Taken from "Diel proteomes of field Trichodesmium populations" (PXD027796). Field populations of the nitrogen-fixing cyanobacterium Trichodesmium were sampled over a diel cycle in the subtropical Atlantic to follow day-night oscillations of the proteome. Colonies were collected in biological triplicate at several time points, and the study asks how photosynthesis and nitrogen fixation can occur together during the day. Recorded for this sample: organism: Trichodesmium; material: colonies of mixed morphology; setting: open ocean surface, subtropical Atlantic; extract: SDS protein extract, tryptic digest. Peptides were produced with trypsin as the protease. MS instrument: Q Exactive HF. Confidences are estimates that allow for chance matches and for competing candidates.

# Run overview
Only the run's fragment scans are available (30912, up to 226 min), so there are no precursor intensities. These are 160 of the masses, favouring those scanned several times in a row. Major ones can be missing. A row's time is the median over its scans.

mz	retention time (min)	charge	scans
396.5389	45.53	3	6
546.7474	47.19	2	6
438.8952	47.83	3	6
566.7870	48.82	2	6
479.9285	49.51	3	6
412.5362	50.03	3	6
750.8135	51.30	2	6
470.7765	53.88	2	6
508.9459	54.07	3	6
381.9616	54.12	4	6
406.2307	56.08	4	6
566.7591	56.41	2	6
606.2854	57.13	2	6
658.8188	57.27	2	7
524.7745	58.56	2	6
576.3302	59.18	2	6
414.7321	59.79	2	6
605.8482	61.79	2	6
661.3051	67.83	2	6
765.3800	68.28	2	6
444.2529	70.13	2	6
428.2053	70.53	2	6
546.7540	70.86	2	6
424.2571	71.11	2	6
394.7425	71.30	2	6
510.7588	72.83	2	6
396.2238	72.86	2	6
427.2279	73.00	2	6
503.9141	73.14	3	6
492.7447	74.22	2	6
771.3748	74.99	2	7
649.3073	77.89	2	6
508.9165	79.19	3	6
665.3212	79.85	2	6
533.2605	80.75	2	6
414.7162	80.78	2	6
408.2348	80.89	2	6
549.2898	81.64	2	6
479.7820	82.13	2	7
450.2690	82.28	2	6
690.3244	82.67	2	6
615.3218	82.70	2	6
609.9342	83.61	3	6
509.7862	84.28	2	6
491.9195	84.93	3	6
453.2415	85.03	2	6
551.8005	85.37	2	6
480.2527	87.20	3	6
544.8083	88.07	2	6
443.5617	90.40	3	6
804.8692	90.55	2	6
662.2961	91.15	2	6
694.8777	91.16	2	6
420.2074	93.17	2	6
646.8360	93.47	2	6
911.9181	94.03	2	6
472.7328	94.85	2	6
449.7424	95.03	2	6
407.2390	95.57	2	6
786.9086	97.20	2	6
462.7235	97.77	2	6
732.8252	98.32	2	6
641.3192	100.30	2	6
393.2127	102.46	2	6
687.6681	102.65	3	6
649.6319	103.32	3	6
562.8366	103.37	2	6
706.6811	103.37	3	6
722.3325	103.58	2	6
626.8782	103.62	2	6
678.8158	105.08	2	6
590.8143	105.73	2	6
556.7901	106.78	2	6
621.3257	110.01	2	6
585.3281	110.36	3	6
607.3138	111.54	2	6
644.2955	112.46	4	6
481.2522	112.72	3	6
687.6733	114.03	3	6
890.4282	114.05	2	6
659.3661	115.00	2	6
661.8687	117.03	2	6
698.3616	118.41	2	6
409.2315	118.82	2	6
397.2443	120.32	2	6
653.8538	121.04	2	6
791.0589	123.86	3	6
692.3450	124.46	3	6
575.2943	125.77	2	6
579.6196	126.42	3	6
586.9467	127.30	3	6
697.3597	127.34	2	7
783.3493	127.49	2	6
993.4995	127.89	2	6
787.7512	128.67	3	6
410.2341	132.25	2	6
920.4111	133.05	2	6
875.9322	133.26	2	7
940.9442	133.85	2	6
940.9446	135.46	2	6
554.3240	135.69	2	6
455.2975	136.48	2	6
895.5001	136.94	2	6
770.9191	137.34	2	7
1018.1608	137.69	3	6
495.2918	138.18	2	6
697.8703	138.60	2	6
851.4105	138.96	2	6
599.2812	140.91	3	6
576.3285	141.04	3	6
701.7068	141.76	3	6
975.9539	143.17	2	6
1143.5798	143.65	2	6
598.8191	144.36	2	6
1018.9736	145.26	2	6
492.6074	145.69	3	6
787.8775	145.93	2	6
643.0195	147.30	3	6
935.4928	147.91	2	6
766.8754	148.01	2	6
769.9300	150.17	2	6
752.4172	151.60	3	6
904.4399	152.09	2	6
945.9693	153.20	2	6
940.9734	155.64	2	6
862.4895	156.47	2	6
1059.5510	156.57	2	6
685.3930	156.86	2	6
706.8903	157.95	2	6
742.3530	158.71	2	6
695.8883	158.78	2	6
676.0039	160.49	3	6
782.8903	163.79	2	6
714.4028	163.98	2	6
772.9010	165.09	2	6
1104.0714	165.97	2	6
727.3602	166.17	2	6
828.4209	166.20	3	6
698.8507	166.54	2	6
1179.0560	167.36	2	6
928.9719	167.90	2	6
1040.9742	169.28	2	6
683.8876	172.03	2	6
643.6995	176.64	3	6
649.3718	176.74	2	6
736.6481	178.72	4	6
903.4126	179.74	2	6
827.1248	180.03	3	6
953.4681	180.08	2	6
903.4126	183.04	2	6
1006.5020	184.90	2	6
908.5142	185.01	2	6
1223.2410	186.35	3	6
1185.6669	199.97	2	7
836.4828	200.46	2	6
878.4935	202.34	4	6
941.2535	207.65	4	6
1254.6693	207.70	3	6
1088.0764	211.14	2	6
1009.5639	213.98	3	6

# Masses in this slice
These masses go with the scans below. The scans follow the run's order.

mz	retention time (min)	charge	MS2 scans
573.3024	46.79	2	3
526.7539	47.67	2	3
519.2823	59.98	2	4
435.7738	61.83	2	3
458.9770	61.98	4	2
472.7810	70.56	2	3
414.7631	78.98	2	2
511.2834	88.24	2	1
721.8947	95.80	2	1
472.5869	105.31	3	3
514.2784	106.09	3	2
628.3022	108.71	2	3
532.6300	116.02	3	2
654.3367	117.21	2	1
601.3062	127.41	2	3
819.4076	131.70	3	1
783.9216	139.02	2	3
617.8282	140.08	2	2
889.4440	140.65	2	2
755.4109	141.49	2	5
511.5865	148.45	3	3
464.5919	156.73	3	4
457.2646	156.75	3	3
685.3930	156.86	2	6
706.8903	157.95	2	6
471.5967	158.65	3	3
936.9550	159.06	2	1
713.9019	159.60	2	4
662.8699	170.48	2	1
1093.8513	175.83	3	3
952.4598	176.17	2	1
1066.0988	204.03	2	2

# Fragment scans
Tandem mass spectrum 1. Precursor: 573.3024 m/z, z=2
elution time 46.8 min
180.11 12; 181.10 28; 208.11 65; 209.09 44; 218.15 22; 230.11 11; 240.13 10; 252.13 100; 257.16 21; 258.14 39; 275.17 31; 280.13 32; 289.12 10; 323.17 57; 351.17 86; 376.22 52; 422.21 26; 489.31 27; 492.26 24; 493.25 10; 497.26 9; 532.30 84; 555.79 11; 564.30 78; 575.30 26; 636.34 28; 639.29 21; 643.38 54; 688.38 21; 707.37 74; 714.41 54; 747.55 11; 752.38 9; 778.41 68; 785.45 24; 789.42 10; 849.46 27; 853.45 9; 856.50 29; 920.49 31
Best hit: QPAAAAM[+15.9949]LTQK - 99%
Annotation:
180.11 12 <?>; 181.10 28 <?>; 208.11 65 <b2-H2O>; 209.09 44 <b2-NH3>; 218.15 22 <?>; 230.11 11 <int. TQ>; 240.13 10 <int. PAA>; 252.13 100 <?>; 257.16 21 <y2-H2O>; 258.14 39 <y2-NH3>; 275.17 31 <y2>; 280.13 32 <b3-NH3>; 289.12 10 <?>; 323.17 57 <?>; 351.17 86 <b4-NH3>; 376.22 52 <y3>; 422.21 26 <b5-NH3>; 489.31 27 <y4>; 492.26 24 <b6-H2O>; 493.25 10 <b6-NH3>; 497.26 9 <?>; 532.30 84 <?>; 555.79 11 <?>; 564.30 78 <p-H2O²⁺>; 575.30 26 <?>; 636.34 28 <y5>; 639.29 21 <b7-H2O>; 643.38 54 <y6-CH4SO>; 688.38 21 <?>; 707.37 74 <y6>; 714.41 54 <y7-CH4SO>; 747.55 11 <?>; 752.38 9 <b8-H2O>; 778.41 68 <y7>; 785.45 24 <y8-CH4SO>; 789.42 10 <?>; 849.46 27 <y8>; 853.45 9 <?>; 856.50 29 <?>; 920.49 31 <y9>

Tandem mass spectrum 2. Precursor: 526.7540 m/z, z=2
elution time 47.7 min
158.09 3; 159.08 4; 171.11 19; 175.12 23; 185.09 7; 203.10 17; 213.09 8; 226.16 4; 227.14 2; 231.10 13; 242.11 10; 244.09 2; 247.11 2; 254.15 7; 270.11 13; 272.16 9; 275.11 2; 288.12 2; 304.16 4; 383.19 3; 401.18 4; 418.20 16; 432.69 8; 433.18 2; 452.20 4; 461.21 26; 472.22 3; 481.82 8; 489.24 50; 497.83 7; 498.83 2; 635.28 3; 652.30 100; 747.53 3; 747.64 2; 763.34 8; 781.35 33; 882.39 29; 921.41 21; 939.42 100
Best hit: IGTEYANER - 99%
Annotation:
158.09 3 <y1-NH3>; 159.08 4 <int. GT>; 171.11 19 <b2>; 175.12 23 <y1>; 185.09 7 <?>; 203.10 17 <int. TE-CO>; 213.09 8 <int. TE-H2O>; 226.16 4 <?>; 227.14 2 <?>; 231.10 13 <int. TE>; 242.11 10 <?>; 244.09 2 <int. NE>; 247.11 2 <?>; 254.15 7 <b3-H2O>; 270.11 13 <int. GTE-H2O>; 272.16 9 <b3>; 275.11 2 <?>; 288.12 2 <int. GTE>; 304.16 4 <y2>; 383.19 3 <b4-H2O>; 401.18 4 <y3-NH3>; 418.20 16 <y3>; 432.69 8 <y7-H2O²⁺>; 433.18 2 <?>; 452.20 4 <?>; 461.21 26 <y8-H2O²⁺>; 472.22 3 <y4-NH3>; 481.82 8 <?>; 489.24 50 <y4>; 497.83 7 <?>; 498.83 2 <?>; 635.28 3 <y5-NH3>; 652.30 100 <y5>; 747.53 3 <?>; 747.64 2 <?>; 763.34 8 <y6-H2O>; 781.35 33 <y6>; 882.39 29 <y7>; 921.41 21 <y8-H2O>; 939.42 100 <y8>

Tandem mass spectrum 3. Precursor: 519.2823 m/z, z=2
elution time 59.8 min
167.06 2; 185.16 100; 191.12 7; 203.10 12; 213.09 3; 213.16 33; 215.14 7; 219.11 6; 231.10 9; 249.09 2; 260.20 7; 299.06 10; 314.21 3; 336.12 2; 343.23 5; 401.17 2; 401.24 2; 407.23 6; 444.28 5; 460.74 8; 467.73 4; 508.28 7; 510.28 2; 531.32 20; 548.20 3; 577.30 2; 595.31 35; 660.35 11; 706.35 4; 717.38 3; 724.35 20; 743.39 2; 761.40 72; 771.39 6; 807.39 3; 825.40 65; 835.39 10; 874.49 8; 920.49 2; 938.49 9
Best hit: VLTESTM[+15.9949]LK - 99%
Annotation:
167.06 2 <?>; 185.16 100 <a2>; 191.12 7 <?>; 203.10 12 <int. TE-CO>; 213.09 3 <int. TE-H2O>; 213.16 33 <b2>; 215.14 7 <int. LT>; 219.11 6 <?>; 231.10 9 <int. TE>; 249.09 2 <int. TM[+15.9949]>; 260.20 7 <y2>; 299.06 10 <?>; 314.21 3 <b3>; 336.12 2 <int. STM[+15.9949]>; 343.23 5 <y3-CH4SO>; 401.17 2 <?>; 401.24 2 <?>; 407.23 6 <y3>; 444.28 5 <y4-CH4SO>; 460.74 8 <y8-H2O²⁺>; 467.73 4 <?>; 508.28 7 <y4>; 510.28 2 <p-H2O²⁺>; 531.32 20 <y5-CH4SO>; 548.20 3 <?>; 577.30 2 <y5-H2O>; 595.31 35 <y5>; 660.35 11 <y6-CH4SO>; 706.35 4 <y6-H2O>; 717.38 3 <?>; 724.35 20 <y6>; 743.39 2 <?>; 761.40 72 <y7-CH4SO>; 771.39 6 <?>; 807.39 3 <y7-H2O>; 825.40 65 <y7>; 835.39 10 <?>; 874.49 8 <y8-CH4SO>; 920.49 2 <?>; 938.49 9 <y8>

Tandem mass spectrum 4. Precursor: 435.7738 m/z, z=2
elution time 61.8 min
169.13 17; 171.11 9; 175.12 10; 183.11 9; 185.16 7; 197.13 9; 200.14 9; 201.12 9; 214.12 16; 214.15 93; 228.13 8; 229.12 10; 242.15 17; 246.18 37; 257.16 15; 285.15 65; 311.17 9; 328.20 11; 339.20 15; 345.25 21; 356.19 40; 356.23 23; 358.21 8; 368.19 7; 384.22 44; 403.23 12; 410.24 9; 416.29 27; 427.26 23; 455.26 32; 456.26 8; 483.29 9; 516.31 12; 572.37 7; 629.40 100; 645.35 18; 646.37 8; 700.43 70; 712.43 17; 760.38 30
Best hit: [+57.0215]-LAGGVAVVK - 90%
Annotation:
169.13 17 <?>; 171.11 9 <b1>; 175.12 10 <?>; 183.11 9 <?>; 185.16 7 <?>; 197.13 9 <?>; 200.14 9 <?>; 201.12 9 <?>; 214.12 16 <?>; 214.15 93 <a2>; 228.13 8 <int. GVA>; 229.12 10 <?>; 242.15 17 <b2>; 246.18 37 <y2>; 257.16 15 <?>; 285.15 65 <int. AGGV>; 311.17 9 <?>; 328.20 11 <a4>; 339.20 15 <?>; 345.25 21 <y3>; 356.19 40 <b4>; 356.23 23 <?>; 358.21 8 <?>; 368.19 7 <?>; 384.22 44 <?>; 403.23 12 <?>; 410.24 9 <?>; 416.29 27 <y4>; 427.26 23 <a5>; 455.26 32 <b5>; 456.26 8 <?>; 483.29 9 <?>; 516.31 12 <?>; 572.37 7 <y6>; 629.40 100 <y7>; 645.35 18 <?>; 646.37 8 <?>; 700.43 70 <y8>; 712.43 17 <?>; 760.38 30 <?>

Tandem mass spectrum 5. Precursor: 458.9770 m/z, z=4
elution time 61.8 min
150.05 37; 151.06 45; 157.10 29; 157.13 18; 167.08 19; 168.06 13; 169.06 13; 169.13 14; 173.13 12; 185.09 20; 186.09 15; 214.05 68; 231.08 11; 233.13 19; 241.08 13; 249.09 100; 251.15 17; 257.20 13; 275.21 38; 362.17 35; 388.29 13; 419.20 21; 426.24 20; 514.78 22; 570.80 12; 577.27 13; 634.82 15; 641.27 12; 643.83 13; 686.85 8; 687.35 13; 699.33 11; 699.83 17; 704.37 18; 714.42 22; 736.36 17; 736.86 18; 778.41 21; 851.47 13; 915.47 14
Best hit: TM[+15.9949]IGQEELHNM[+15.9949]EIKK - 99%
Annotation:
150.05 37 <?>; 151.06 45 <?>; 157.10 29 <?>; 157.13 18 <?>; 167.08 19 <?>; 168.06 13 <?>; 169.06 13 <?>; 169.13 14 <?>; 173.13 12 <?>; 185.09 20 <b2-CH4SO>; 186.09 15 <?>; 214.05 68 <?>; 231.08 11 <b2-H2O>; 233.13 19 <?>; 241.08 13 <?>; 249.09 100 <b2>; 251.15 17 <?>; 257.20 13 <y2-H2O>; 275.21 38 <y2>; 362.17 35 <b3>; 388.29 13 <y3>; 419.20 21 <b4>; 426.24 20 <?>; 514.78 22 <y8²⁺>; 570.80 12 <?>; 577.27 13 <?>; 634.82 15 <y10-H2O²⁺>; 641.27 12 <?>; 643.83 13 <y10²⁺>; 686.85 8 <?>; 687.35 13 <?>; 699.33 11 <y11-NH3²⁺>; 699.83 17 <y11-NH3²⁺ isotope>; 704.37 18 <y12-CH4SO²⁺>; 714.42 22 <?>; 736.36 17 <y12²⁺>; 736.86 18 <y12²⁺ isotope>; 778.41 21 <y6>; 851.47 13 <y7-CH4SO>; 915.47 14 <y7>

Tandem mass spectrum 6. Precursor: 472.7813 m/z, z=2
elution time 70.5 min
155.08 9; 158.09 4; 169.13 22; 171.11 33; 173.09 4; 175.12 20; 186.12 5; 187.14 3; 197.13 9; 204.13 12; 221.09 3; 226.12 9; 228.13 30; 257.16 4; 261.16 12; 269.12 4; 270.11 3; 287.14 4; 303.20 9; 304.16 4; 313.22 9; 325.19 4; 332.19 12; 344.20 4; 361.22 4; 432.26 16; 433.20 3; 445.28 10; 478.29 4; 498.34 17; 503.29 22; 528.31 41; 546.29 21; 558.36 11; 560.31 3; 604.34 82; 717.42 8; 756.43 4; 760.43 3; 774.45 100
Best hit: AVGITAASVR - 99%
Annotation:
155.08 9 <int. TA-H2O>; 158.09 4 <y1-NH3>; 169.13 22 <?>; 171.11 33 <b2>; 173.09 4 <int. TA>; 175.12 20 <y1>; 186.12 5 <?>; 187.14 3 <?>; 197.13 9 <?>; 204.13 12 <?>; 221.09 3 <?>; 226.12 9 <?>; 228.13 30 <b3>; 257.16 4 <y2-NH3>; 261.16 12 <?>; 269.12 4 <?>; 270.11 3 <?>; 287.14 4 <?>; 303.20 9 <?>; 304.16 4 <?>; 313.22 9 <?>; 325.19 4 <?>; 332.19 12 <?>; 344.20 4 <y3-NH3>; 361.22 4 <y3>; 432.26 16 <y4>; 433.20 3 <?>; 445.28 10 <?>; 478.29 4 <?>; 498.34 17 <?>; 503.29 22 <y5>; 528.31 41 <?>; 546.29 21 <?>; 558.36 11 <?>; 560.31 3 <?>; 604.34 82 <y6>; 717.42 8 <y7>; 756.43 4 <y8-H2O>; 760.43 3 <?>; 774.45 100 <y8>

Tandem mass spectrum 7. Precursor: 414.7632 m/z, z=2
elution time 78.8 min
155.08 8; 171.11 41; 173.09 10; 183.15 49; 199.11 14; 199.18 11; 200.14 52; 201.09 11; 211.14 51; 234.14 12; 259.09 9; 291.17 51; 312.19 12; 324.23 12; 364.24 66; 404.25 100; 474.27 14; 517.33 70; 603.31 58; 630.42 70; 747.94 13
Best hit: TPLIIGSK - 99%
Annotation:
155.08 8 <?>; 171.11 41 <a2>; 173.09 10 <?>; 183.15 49 <int. PL-CO>; 199.11 14 <b2>; 199.18 11 <?>; 200.14 52 <?>; 201.09 11 <?>; 211.14 51 <int. PL>; 234.14 12 <y2>; 259.09 9 <?>; 291.17 51 <y3>; 312.19 12 <b3>; 324.23 12 <int. PLI>; 364.24 66 <y7²⁺>; 404.25 100 <y4>; 474.27 14 <?>; 517.33 70 <y5>; 603.31 58 <?>; 630.42 70 <y6>; 747.94 13 <?>

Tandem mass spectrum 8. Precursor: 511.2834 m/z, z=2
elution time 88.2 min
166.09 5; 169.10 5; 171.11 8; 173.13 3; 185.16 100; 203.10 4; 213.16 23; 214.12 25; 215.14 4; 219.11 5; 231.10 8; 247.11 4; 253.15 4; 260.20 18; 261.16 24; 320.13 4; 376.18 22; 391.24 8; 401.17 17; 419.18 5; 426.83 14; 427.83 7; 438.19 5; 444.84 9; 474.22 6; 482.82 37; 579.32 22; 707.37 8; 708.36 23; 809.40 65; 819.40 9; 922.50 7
Compared with scan 3, this peptide measures about 16.00 Da lighter. Shared peaks include scan 3's b2 and y2. Shifted by that mass: scan 3's y3 to 391.24, y5 to 579.32, y6 to 708.36, y7 to 809.40, y8 to 922.50.
Best hit: VLTESTMLK - 99%
Annotation:
166.09 5 <?>; 169.10 5 <?>; 171.11 8 <?>; 173.13 3 <?>; 185.16 100 <a2>; 203.10 4 <int. TE-CO>; 213.16 23 <b2>; 214.12 25 <?>; 215.14 4 <int. LT>; 219.11 5 <?>; 231.10 8 <int. TE>; 247.11 4 <?>; 253.15 4 <?>; 260.20 18 <y2>; 261.16 24 <?>; 320.13 4 <int. STM>; 376.18 22 <?>; 391.24 8 <y3>; 401.17 17 <?>; 419.18 5 <int. TEST>; 426.83 14 <?>; 427.83 7 <?>; 438.19 5 <?>; 444.84 9 <?>; 474.22 6 <?>; 482.82 37 <?>; 579.32 22 <y5>; 707.37 8 <?>; 708.36 23 <y6>; 809.40 65 <y7>; 819.40 9 <?>; 922.50 7 <y8>

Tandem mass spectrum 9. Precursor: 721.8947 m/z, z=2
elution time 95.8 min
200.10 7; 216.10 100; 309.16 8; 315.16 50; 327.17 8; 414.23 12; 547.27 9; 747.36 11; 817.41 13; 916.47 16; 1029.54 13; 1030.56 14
Best hit: SQVVIVAAQAEAEK - 90%
Annotation:
200.10 7 <int. AQ>; 216.10 100 <b2>; 309.16 8 <?>; 315.16 50 <b3>; 327.17 8 <?>; 414.23 12 <b4>; 547.27 9 <y5>; 747.36 11 <?>; 817.41 13 <y8>; 916.47 16 <y9>; 1029.54 13 <y10>; 1030.56 14 <?>

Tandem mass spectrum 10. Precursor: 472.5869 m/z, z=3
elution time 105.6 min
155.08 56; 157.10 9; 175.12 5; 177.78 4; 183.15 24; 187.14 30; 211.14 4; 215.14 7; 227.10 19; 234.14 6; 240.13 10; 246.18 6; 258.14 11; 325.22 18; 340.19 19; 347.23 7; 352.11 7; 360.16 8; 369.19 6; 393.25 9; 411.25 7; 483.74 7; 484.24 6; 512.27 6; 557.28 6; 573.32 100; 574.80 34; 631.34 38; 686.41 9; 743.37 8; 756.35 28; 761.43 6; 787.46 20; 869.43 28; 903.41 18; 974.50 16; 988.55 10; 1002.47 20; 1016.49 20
Best hit: none found

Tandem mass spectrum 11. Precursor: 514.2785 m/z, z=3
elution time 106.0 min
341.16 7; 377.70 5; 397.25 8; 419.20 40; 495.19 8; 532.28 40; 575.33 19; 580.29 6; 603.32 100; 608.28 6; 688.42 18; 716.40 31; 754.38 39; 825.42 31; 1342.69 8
Best hit: RFDIALAGGQDHLK - 90%
Annotation:
341.16 7 <?>; 377.70 5 <y7²⁺>; 397.25 8 <y3>; 419.20 40 <b3>; 495.19 8 <?>; 532.28 40 <b4>; 575.33 19 <a5>; 580.29 6 <?>; 603.32 100 <b5>; 608.28 6 <?>; 688.42 18 <a6>; 716.40 31 <b6>; 754.38 39 <y7>; 825.42 31 <y8>; 1342.69 8 <?>

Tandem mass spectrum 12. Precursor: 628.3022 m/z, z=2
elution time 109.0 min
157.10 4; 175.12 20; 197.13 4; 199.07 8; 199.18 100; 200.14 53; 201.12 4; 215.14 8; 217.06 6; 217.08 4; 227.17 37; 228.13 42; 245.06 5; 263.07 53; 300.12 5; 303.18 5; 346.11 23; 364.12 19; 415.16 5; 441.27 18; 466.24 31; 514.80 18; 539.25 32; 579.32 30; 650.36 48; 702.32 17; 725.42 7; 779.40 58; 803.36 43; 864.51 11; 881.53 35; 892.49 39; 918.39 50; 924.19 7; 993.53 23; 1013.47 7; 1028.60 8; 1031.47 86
Best hit: M[+15.9949]DTLEAIYQR - 99%
Annotation:
157.10 4 <?>; 175.12 20 <y1>; 197.13 4 <?>; 199.07 8 <b2-CH4SO>; 199.18 100 <?>; 200.14 53 <?>; 201.12 4 <?>; 215.14 8 <?>; 217.06 6 <?>; 217.08 4 <?>; 227.17 37 <?>; 228.13 42 <?>; 245.06 5 <b2-H2O>; 263.07 53 <b2>; 300.12 5 <b3-CH4SO>; 303.18 5 <y2>; 346.11 23 <b3-H2O>; 364.12 19 <b3>; 415.16 5 <?>; 441.27 18 <?>; 466.24 31 <y3>; 514.80 18 <?>; 539.25 32 <?>; 579.32 30 <y4>; 650.36 48 <y5>; 702.32 17 <?>; 725.42 7 <?>; 779.40 58 <y6>; 803.36 43 <?>; 864.51 11 <?>; 881.53 35 <?>; 892.49 39 <y7>; 918.39 50 <?>; 924.19 7 <?>; 993.53 23 <y8>; 1013.47 7 <?>; 1028.60 8 <?>; 1031.47 86 <?>

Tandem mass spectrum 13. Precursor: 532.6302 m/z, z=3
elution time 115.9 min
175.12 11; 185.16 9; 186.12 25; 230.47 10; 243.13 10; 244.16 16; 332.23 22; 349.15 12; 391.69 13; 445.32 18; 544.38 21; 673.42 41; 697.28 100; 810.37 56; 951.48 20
Best hit: TGSHAQDILEVIGKK - 90%
Annotation:
175.12 11 <?>; 185.16 9 <?>; 186.12 25 <int. GK>; 230.47 10 <?>; 243.13 10 <int. LE>; 244.16 16 <?>; 332.23 22 <y3>; 349.15 12 <?>; 391.69 13 <?>; 445.32 18 <y4>; 544.38 21 <y5>; 673.42 41 <y6>; 697.28 100 <?>; 810.37 56 <b8>; 951.48 20 <?>

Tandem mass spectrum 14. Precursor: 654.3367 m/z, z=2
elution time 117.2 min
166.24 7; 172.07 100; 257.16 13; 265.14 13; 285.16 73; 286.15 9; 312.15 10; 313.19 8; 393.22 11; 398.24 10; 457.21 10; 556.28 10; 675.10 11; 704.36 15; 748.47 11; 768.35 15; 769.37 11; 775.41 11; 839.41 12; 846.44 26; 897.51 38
Best hit: [+57.0215]-GGLLAAPDVYM[+15.9949]K - 75%
Annotation:
166.24 7 <?>; 172.07 100 <b2>; 257.16 13 <a3>; 265.14 13 <?>; 285.16 73 <b3>; 286.15 9 <?>; 312.15 10 <int. PDV>; 313.19 8 <?>; 393.22 11 <y3-CH4SO>; 398.24 10 <b4>; 457.21 10 <y3>; 556.28 10 <y4>; 675.10 11 <?>; 704.36 15 <y6-CH4SO>; 748.47 11 <?>; 768.35 15 <y6>; 769.37 11 <?>; 775.41 11 <?>; 839.41 12 <y7>; 846.44 26 <?>; 897.51 38 <?>

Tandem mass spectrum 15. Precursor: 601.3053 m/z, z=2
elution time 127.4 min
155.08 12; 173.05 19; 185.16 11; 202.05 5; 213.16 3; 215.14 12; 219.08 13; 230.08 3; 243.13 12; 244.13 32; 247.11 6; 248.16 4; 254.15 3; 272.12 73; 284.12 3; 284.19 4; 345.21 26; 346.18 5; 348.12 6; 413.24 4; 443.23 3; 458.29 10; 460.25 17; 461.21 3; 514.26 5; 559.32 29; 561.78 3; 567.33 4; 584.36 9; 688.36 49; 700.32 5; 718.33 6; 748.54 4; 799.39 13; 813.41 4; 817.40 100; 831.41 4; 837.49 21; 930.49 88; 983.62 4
Best hit: DGVIEEVRGEV - 80%
Annotation:
155.08 12 <?>; 173.05 19 <b2>; 185.16 11 <int. VI-CO>; 202.05 5 <?>; 213.16 3 <int. VI>; 215.14 12 <int. IE-CO>; 219.08 13 <?>; 230.08 3 <?>; 243.13 12 <int. IE>; 244.13 32 <a3>; 247.11 6 <?>; 248.16 4 <?>; 254.15 3 <?>; 272.12 73 <b3>; 284.12 3 <?>; 284.19 4 <?>; 345.21 26 <?>; 346.18 5 <?>; 348.12 6 <?>; 413.24 4 <?>; 443.23 3 <y4-NH3>; 458.29 10 <?>; 460.25 17 <y4>; 461.21 3 <?>; 514.26 5 <int. EEVR>; 559.32 29 <y5>; 561.78 3 <?>; 567.33 4 <?>; 584.36 9 <?>; 688.36 49 <y6>; 700.32 5 <?>; 718.33 6 <?>; 748.54 4 <?>; 799.39 13 <y7-H2O>; 813.41 4 <?>; 817.40 100 <y7>; 831.41 4 <?>; 837.49 21 <?>; 930.49 88 <y8>; 983.62 4 <?>

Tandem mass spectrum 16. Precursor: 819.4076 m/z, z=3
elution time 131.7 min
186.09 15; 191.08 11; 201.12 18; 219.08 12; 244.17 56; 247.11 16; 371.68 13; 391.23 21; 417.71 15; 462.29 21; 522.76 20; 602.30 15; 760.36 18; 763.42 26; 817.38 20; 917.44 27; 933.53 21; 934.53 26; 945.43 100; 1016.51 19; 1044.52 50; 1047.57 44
Best hit: RGETASSAGQVM[+15.9949]AFNGLTAETLTK - 90%
Annotation:
186.09 15 <int. GQ>; 191.08 11 <int. M[+15.9949]A-CO>; 201.12 18 <?>; 219.08 12 <int. M[+15.9949]A>; 244.17 56 <?>; 247.11 16 <int. VM[+15.9949]>; 371.68 13 <b8-H2O²⁺>; 391.23 21 <?>; 417.71 15 <?>; 462.29 21 <y4>; 522.76 20 <b11²⁺>; 602.30 15 <b6>; 760.36 18 <b8>; 763.42 26 <y7>; 817.38 20 <b9>; 917.44 27 <?>; 933.53 21 <y9>; 934.53 26 <?>; 945.43 100 <b10>; 1016.51 19 <a11>; 1044.52 50 <b11>; 1047.57 44 <y10>

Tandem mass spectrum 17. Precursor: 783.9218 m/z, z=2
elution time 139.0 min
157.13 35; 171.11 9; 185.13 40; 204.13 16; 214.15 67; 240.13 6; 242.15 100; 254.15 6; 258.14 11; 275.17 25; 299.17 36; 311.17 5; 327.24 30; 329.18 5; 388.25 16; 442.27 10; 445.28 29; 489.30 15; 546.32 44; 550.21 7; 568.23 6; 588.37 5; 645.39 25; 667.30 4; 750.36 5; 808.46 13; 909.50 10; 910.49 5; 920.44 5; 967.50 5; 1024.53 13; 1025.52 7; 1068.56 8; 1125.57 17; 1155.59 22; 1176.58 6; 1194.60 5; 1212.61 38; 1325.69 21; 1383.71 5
Best hit: unidentified

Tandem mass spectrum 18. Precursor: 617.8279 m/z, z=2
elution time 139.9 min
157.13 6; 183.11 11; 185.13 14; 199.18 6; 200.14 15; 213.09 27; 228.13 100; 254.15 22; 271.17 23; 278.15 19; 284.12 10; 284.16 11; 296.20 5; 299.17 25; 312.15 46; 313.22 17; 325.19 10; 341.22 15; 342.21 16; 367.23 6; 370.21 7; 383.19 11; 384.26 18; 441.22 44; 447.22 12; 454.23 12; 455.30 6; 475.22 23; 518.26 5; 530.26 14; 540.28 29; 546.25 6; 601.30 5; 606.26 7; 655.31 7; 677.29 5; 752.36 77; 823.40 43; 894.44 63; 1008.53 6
Best hit: GGLLAAPDVYMK - 99%
Annotation:
157.13 6 <int. LA-CO>; 183.11 11 <?>; 185.13 14 <int. LA>; 199.18 6 <?>; 200.14 15 <a3>; 213.09 27 <int. PD>; 228.13 100 <b3>; 254.15 22 <?>; 271.17 23 <?>; 278.15 19 <y2>; 284.12 10 <int. APD>; 284.16 11 <?>; 296.20 5 <?>; 299.17 25 <?>; 312.15 46 <int. PDV>; 313.22 17 <a4>; 325.19 10 <?>; 341.22 15 <b4>; 342.21 16 <?>; 367.23 6 <?>; 370.21 7 <?>; 383.19 11 <int. APDV>; 384.26 18 <?>; 441.22 44 <y3>; 447.22 12 <?>; 454.23 12 <?>; 455.30 6 <?>; 475.22 23 <int. PDVY>; 518.26 5 <?>; 530.26 14 <?>; 540.28 29 <y4>; 546.25 6 <?>; 601.30 5 <?>; 606.26 7 <int. PDVYM>; 655.31 7 <y5>; 677.29 5 <?>; 752.36 77 <y6>; 823.40 43 <y7>; 894.44 63 <y8>; 1008.53 6 <?>

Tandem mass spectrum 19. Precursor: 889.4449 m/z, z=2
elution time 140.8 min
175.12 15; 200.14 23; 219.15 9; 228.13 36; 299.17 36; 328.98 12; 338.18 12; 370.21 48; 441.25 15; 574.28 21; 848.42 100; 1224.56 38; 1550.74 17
Best hit: [+57.0215]-AVAAALFNDPNAVEYR - 75%
Annotation:
175.12 15 <y1>; 200.14 23 <a2>; 219.15 9 <?>; 228.13 36 <b2>; 299.17 36 <b3>; 328.98 12 <?>; 338.18 12 <y2>; 370.21 48 <b4>; 441.25 15 <b5>; 574.28 21 <?>; 848.42 100 <y7>; 1224.56 38 <y10>; 1550.74 17 <y14>

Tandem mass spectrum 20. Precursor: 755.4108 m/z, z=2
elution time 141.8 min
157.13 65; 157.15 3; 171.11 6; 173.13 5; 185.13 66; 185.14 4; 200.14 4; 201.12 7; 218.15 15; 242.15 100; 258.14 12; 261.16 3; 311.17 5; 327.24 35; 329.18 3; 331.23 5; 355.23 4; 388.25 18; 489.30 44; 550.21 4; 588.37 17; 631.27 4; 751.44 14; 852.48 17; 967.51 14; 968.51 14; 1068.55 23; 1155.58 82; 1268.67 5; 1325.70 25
Best hit: ALGISTDTYVTGLAK - 99%
Annotation:
157.13 65 <a2>; 157.15 3 <?>; 171.11 6 <int. LG>; 173.13 5 <?>; 185.13 66 <b2>; 185.14 4 <?>; 200.14 4 <y2-H2O>; 201.12 7 <y2-NH3>; 218.15 15 <y2>; 242.15 100 <b3>; 258.14 12 <int. GIS>; 261.16 3 <?>; 311.17 5 <?>; 327.24 35 <a4>; 329.18 3 <?>; 331.23 5 <y3>; 355.23 4 <b4>; 388.25 18 <y4>; 489.30 44 <y5>; 550.21 4 <?>; 588.37 17 <y6>; 631.27 4 <?>; 751.44 14 <y7>; 852.48 17 <y8>; 967.51 14 <y9>; 968.51 14 <y9 isotope>; 1068.55 23 <y10>; 1155.58 82 <y11>; 1268.67 5 <y12>; 1325.70 25 <y13>

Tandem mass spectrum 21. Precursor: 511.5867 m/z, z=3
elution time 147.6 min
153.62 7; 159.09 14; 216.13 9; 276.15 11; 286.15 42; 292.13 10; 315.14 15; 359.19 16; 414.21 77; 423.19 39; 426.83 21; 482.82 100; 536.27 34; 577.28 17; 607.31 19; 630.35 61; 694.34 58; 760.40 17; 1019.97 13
Best hit: VWQYYVSAIM[+15.9949]EK - 99%
Annotation:
153.62 7 <?>; 159.09 14 <imm. W>; 216.13 9 <?>; 276.15 11 <y2>; 286.15 42 <b2>; 292.13 10 <int. QY>; 315.14 15 <int. WQ>; 359.19 16 <y3-CH4SO>; 414.21 77 <b3>; 423.19 39 <y3>; 426.83 21 <?>; 482.82 100 <?>; 536.27 34 <y4>; 577.28 17 <?>; 607.31 19 <y5>; 630.35 61 <y6-CH4SO>; 694.34 58 <y6>; 760.40 17 <?>; 1019.97 13 <?>

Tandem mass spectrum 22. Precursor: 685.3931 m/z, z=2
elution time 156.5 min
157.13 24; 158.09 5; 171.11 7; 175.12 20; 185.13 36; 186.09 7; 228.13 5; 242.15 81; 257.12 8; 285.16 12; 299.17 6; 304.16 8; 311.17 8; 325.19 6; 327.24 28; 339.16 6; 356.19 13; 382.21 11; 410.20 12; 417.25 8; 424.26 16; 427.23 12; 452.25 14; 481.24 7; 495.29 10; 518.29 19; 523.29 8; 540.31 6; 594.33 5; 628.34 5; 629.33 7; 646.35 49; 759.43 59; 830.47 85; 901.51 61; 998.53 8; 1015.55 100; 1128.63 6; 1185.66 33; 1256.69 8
Best hit: LAGLNAAIQTIER - 99%
Annotation:
157.13 24 <a2>; 158.09 5 <y1-NH3>; 171.11 7 <int. GL>; 175.12 20 <y1>; 185.13 36 <b2>; 186.09 7 <int. NA>; 228.13 5 <int. LN>; 242.15 81 <b3>; 257.12 8 <int. NAA>; 285.16 12 <int. GLN>; 299.17 6 <int. LNA>; 304.16 8 <y2>; 311.17 8 <?>; 325.19 6 <?>; 327.24 28 <?>; 339.16 6 <?>; 356.19 13 <int. AGLN>; 382.21 11 <?>; 410.20 12 <?>; 417.25 8 <y3>; 424.26 16 <?>; 427.23 12 <?>; 452.25 14 <b5-NH3>; 481.24 7 <?>; 495.29 10 <?>; 518.29 19 <y4>; 523.29 8 <b6-NH3>; 540.31 6 <b6>; 594.33 5 <b7-NH3>; 628.34 5 <y5-H2O>; 629.33 7 <y5-NH3>; 646.35 49 <y5>; 759.43 59 <y6>; 830.47 85 <y7>; 901.51 61 <y8>; 998.53 8 <y9-NH3>; 1015.55 100 <y9>; 1128.63 6 <y10>; 1185.66 33 <y11>; 1256.69 8 <y12>

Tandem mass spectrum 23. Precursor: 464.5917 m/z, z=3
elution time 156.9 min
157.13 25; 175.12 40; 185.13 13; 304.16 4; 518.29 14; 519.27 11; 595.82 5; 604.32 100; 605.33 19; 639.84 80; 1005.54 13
Best hit: none found

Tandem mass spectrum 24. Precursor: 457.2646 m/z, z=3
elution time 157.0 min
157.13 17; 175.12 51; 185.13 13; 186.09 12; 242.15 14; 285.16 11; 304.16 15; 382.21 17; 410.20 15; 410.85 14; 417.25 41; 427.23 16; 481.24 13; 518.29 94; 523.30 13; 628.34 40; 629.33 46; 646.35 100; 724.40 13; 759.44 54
The same neutral mass as scan 22, in a different charge state. Shared peaks include scan 22's b2, b3, y1, y2, y3, y4, y5 and y6.
Best hit: LAGLNAAIQTIER - 99%
Annotation:
157.13 17 <a2>; 175.12 51 <y1>; 185.13 13 <b2>; 186.09 12 <int. NA>; 242.15 14 <b3>; 285.16 11 <int. GLN>; 304.16 15 <y2>; 382.21 17 <?>; 410.20 15 <?>; 410.85 14 <?>; 417.25 41 <y3>; 427.23 16 <?>; 481.24 13 <?>; 518.29 94 <y4>; 523.30 13 <?>; 628.34 40 <y5-H2O>; 629.33 46 <y5-NH3>; 646.35 100 <y5>; 724.40 13 <?>; 759.44 54 <y6>

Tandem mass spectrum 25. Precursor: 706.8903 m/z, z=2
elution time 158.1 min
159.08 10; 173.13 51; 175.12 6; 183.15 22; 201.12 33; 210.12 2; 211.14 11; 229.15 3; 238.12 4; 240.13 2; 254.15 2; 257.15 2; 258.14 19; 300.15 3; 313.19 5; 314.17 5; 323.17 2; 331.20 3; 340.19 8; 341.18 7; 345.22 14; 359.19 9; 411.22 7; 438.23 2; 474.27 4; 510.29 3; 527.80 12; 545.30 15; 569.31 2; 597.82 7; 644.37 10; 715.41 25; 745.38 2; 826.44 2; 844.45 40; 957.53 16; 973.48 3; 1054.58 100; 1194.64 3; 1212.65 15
Best hit: SLGTPIEAVAE[+14.0157]GVR - 65%; SLGTPIEAVAEGVR[+14.0157] - 10%
Localization is not certain.
Annotation, taking the likeliest candidate:
159.08 10 <int. GT>; 173.13 51 <a2>; 175.12 6 <y1>; 183.15 22 <int. PI-CO>; 201.12 33 <b2>; 210.12 2 <?>; 211.14 11 <int. PI>; 229.15 3 <?>; 238.12 4 <?>; 240.13 2 <b3-H2O>; 254.15 2 <?>; 257.15 2 <?>; 258.14 19 <b3>; 300.15 3 <int. EAV>; 313.19 5 <?>; 314.17 5 <int. IEA>; 323.17 2 <?>; 331.20 3 <a4>; 340.19 8 <int. PIE>; 341.18 7 <b4-H2O>; 345.22 14 <?>; 359.19 9 <b4>; 411.22 7 <int. PIEA>; 438.23 2 <b5-H2O>; 474.27 4 <y4>; 510.29 3 <int. PIEAV>; 527.80 12 <y10²⁺>; 545.30 15 <y5>; 569.31 2 <y11-H2O²⁺>; 597.82 7 <y12-H2O²⁺>; 644.37 10 <y6>; 715.41 25 <y7>; 745.38 2 <?>; 826.44 2 <y8-H2O>; 844.45 40 <y8>; 957.53 16 <y9>; 973.48 3 <?>; 1054.58 100 <y10>; 1194.64 3 <y12-H2O>; 1212.65 15 <y12>

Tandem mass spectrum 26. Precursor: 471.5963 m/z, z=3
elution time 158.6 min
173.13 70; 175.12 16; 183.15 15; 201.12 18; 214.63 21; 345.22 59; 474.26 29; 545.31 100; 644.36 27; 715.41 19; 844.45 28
Best hit: SLGTPIEAVAE[+14.0157]GVR - 45%; SLGTPIEAVAEGVR[+14.0157] - 35%
Localization is not certain.
Annotation, taking the likeliest candidate:
173.13 70 <a2>; 175.12 16 <y1>; 183.15 15 <?>; 201.12 18 <b2>; 214.63 21 <?>; 345.22 59 <?>; 474.26 29 <y4>; 545.31 100 <y5>; 644.36 27 <?>; 715.41 19 <y7>; 844.45 28 <y8>

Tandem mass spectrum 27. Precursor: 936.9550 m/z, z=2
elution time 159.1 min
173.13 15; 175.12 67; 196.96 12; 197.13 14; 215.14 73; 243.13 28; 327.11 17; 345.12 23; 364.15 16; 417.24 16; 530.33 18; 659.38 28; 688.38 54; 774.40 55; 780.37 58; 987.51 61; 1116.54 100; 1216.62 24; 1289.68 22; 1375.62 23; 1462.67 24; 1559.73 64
Best hit: EIAPSC[+57.0215]VENVDELIER - 99%
Annotation:
173.13 15 <?>; 175.12 67 <y1>; 196.96 12 <?>; 197.13 14 <?>; 215.14 73 <a2>; 243.13 28 <b2>; 327.11 17 <int. PSC[+57.0215]-H2O>; 345.12 23 <int. PSC[+57.0215]>; 364.15 16 <?>; 417.24 16 <y3>; 530.33 18 <y4>; 659.38 28 <y5>; 688.38 54 <?>; 774.40 55 <y6>; 780.37 58 <y13²⁺>; 987.51 61 <y8>; 1116.54 100 <y9>; 1216.62 24 <?>; 1289.68 22 <?>; 1375.62 23 <?>; 1462.67 24 <y12>; 1559.73 64 <y13>

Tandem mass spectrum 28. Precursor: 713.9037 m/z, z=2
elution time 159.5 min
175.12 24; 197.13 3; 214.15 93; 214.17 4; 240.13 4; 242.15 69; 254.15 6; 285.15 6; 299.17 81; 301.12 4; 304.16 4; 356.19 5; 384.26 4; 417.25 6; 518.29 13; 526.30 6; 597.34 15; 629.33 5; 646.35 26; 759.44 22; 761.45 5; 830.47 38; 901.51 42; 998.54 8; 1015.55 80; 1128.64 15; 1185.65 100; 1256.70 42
Relative to scan 24, the neutral mass is about 57.02 Da heavier. Recurring here: scan 24's y1, y2, y3, y4, y5 and y6. Shifted by that mass: that scan's b2 to 242.15, b3 to 299.17.
Best hit: [+57.0215]-LAGLNAAIQTIER - 85%
Annotation:
175.12 24 <y1>; 197.13 3 <?>; 214.15 93 <a2>; 214.17 4 <?>; 240.13 4 <?>; 242.15 69 <b2>; 254.15 6 <?>; 285.15 6 <int. GLN>; 299.17 81 <b3>; 301.12 4 <?>; 304.16 4 <y2>; 356.19 5 <int. AGLN>; 384.26 4 <?>; 417.25 6 <y3>; 518.29 13 <y4>; 526.30 6 <b5>; 597.34 15 <b6>; 629.33 5 <y5-NH3>; 646.35 26 <y5>; 759.44 22 <y6>; 761.45 5 <?>; 830.47 38 <y7>; 901.51 42 <y8>; 998.54 8 <y9-NH3>; 1015.55 80 <y9>; 1128.64 15 <y10>; 1185.65 100 <y11>; 1256.70 42 <y12>

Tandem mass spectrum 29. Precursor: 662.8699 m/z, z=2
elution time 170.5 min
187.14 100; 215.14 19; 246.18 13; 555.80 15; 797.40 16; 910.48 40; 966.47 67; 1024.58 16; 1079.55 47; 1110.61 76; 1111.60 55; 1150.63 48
Best hit: TLSLLEASELVK with a sodium ion in place of a proton (+21.982 Da); the site is not settled - 40%
Annotation:
187.14 100 <a2>; 215.14 19 <b2>; 246.18 13 <y2>; 555.80 15 <y10²⁺>; 797.40 16 <y7>; 910.48 40 <y8>; 966.47 67 <b9>; 1024.58 16 <?>; 1079.55 47 <b10>; 1110.61 76 <y10>; 1111.60 55 <?>; 1150.63 48 <?>

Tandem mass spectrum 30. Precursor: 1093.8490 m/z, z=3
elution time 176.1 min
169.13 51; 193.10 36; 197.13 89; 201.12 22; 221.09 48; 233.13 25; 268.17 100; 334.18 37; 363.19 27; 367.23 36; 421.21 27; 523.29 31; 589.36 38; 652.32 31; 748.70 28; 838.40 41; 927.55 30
Best hit: GYISPYFATDM[+15.9949]ERMEAVLEEPMILITDK with an M+1 precursor - 20%; GYISPYFATDMERM[+15.9949]EAVLEEPMILITDK with an M+1 precursor - 20%; GYISPYFATDMERMEAVLEEPM[+15.9949]ILITDK with an M+1 precursor - 15%
Localization is not certain.
Annotation, taking the likeliest candidate:
169.13 51 <?>; 193.10 36 <a2>; 197.13 89 <?>; 201.12 22 <?>; 221.09 48 <b2>; 233.13 25 <?>; 268.17 100 <?>; 334.18 37 <b3>; 363.19 27 <y3>; 367.23 36 <?>; 421.21 27 <b4>; 523.29 31 <?>; 589.36 38 <y5>; 652.32 31 <?>; 748.70 28 <?>; 838.40 41 <?>; 927.55 30 <?>

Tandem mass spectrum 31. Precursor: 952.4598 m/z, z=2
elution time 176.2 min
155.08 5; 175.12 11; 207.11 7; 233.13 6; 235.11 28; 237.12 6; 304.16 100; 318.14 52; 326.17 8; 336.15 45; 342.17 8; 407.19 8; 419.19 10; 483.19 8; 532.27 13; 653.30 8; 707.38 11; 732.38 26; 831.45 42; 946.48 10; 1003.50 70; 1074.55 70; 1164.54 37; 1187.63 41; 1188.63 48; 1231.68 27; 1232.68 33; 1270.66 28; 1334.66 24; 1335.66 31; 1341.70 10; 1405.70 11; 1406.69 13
Best hit: unidentified

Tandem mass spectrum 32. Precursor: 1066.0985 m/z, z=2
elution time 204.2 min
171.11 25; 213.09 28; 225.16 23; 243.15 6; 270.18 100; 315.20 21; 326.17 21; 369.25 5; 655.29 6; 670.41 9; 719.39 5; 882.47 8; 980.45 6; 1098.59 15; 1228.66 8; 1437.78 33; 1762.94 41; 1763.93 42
Best hit: GLVVPDLPLEEADILLEPAK - 90%
Annotation:
171.11 25 <b2>; 213.09 28 <int. PD>; 225.16 23 <?>; 243.15 6 <?>; 270.18 100 <b3>; 315.20 21 <y3>; 326.17 21 <int. PDL>; 369.25 5 <b4>; 655.29 6 <int. PLEEAD>; 670.41 9 <y6>; 719.39 5 <y13²⁺>; 882.47 8 <?>; 980.45 6 <?>; 1098.59 15 <y10>; 1228.66 8 <?>; 1437.78 33 <y13>; 1762.94 41 <y16>; 1763.93 42 <?>

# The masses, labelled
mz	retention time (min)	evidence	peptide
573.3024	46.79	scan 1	QPAAAAM[+15.9949]LTQK
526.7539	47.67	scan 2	IGTEYANER
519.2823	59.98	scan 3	VLTESTM[+15.9949]LK
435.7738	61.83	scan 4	[+57.0215]-LAGGVAVVK
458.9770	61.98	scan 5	TM[+15.9949]IGQEELHNM[+15.9949]EIKK
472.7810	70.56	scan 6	AVGITAASVR
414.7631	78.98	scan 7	TPLIIGSK
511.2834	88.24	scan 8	VLTESTMLK
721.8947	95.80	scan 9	SQVVIVAAQAEAEK
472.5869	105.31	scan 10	unknown
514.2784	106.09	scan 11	RFDIALAGGQDHLK
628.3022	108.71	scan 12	M[+15.9949]DTLEAIYQR
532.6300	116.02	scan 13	TGSHAQDILEVIGKK
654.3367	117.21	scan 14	[+57.0215]-GGLLAAPDVYM[+15.9949]K (uncertain)
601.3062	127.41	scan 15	DGVIEEVRGEV (uncertain)
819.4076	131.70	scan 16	RGETASSAGQVM[+15.9949]AFNGLTAETLTK
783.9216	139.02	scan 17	unknown
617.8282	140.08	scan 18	GGLLAAPDVYMK
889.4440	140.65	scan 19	[+57.0215]-AVAAALFNDPNAVEYR (uncertain)
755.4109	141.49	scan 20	ALGISTDTYVTGLAK
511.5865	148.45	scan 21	VWQYYVSAIM[+15.9949]EK
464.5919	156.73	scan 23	unknown
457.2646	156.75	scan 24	LAGLNAAIQTIER
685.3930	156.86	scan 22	LAGLNAAIQTIER
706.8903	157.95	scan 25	SLGTPIEAVAE[+14.0157]GVR (uncertain)
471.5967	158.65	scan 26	SLGTPIEAVAE[+14.0157]GVR (only a guess)
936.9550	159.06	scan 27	EIAPSC[+57.0215]VENVDELIER
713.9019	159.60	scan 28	[+57.0215]-LAGLNAAIQTIER
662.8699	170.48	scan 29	TLSLLEASELVK plus a sodium ion in place of a proton (+21.982 Da), site not determined (only a guess)
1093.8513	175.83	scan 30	GYISPYFATDM[+15.9949]ERMEAVLEEPMILITDK with an M+1 precursor (only a guess)
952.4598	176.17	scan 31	unknown
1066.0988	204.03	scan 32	GLVVPDLPLEEADILLEPAK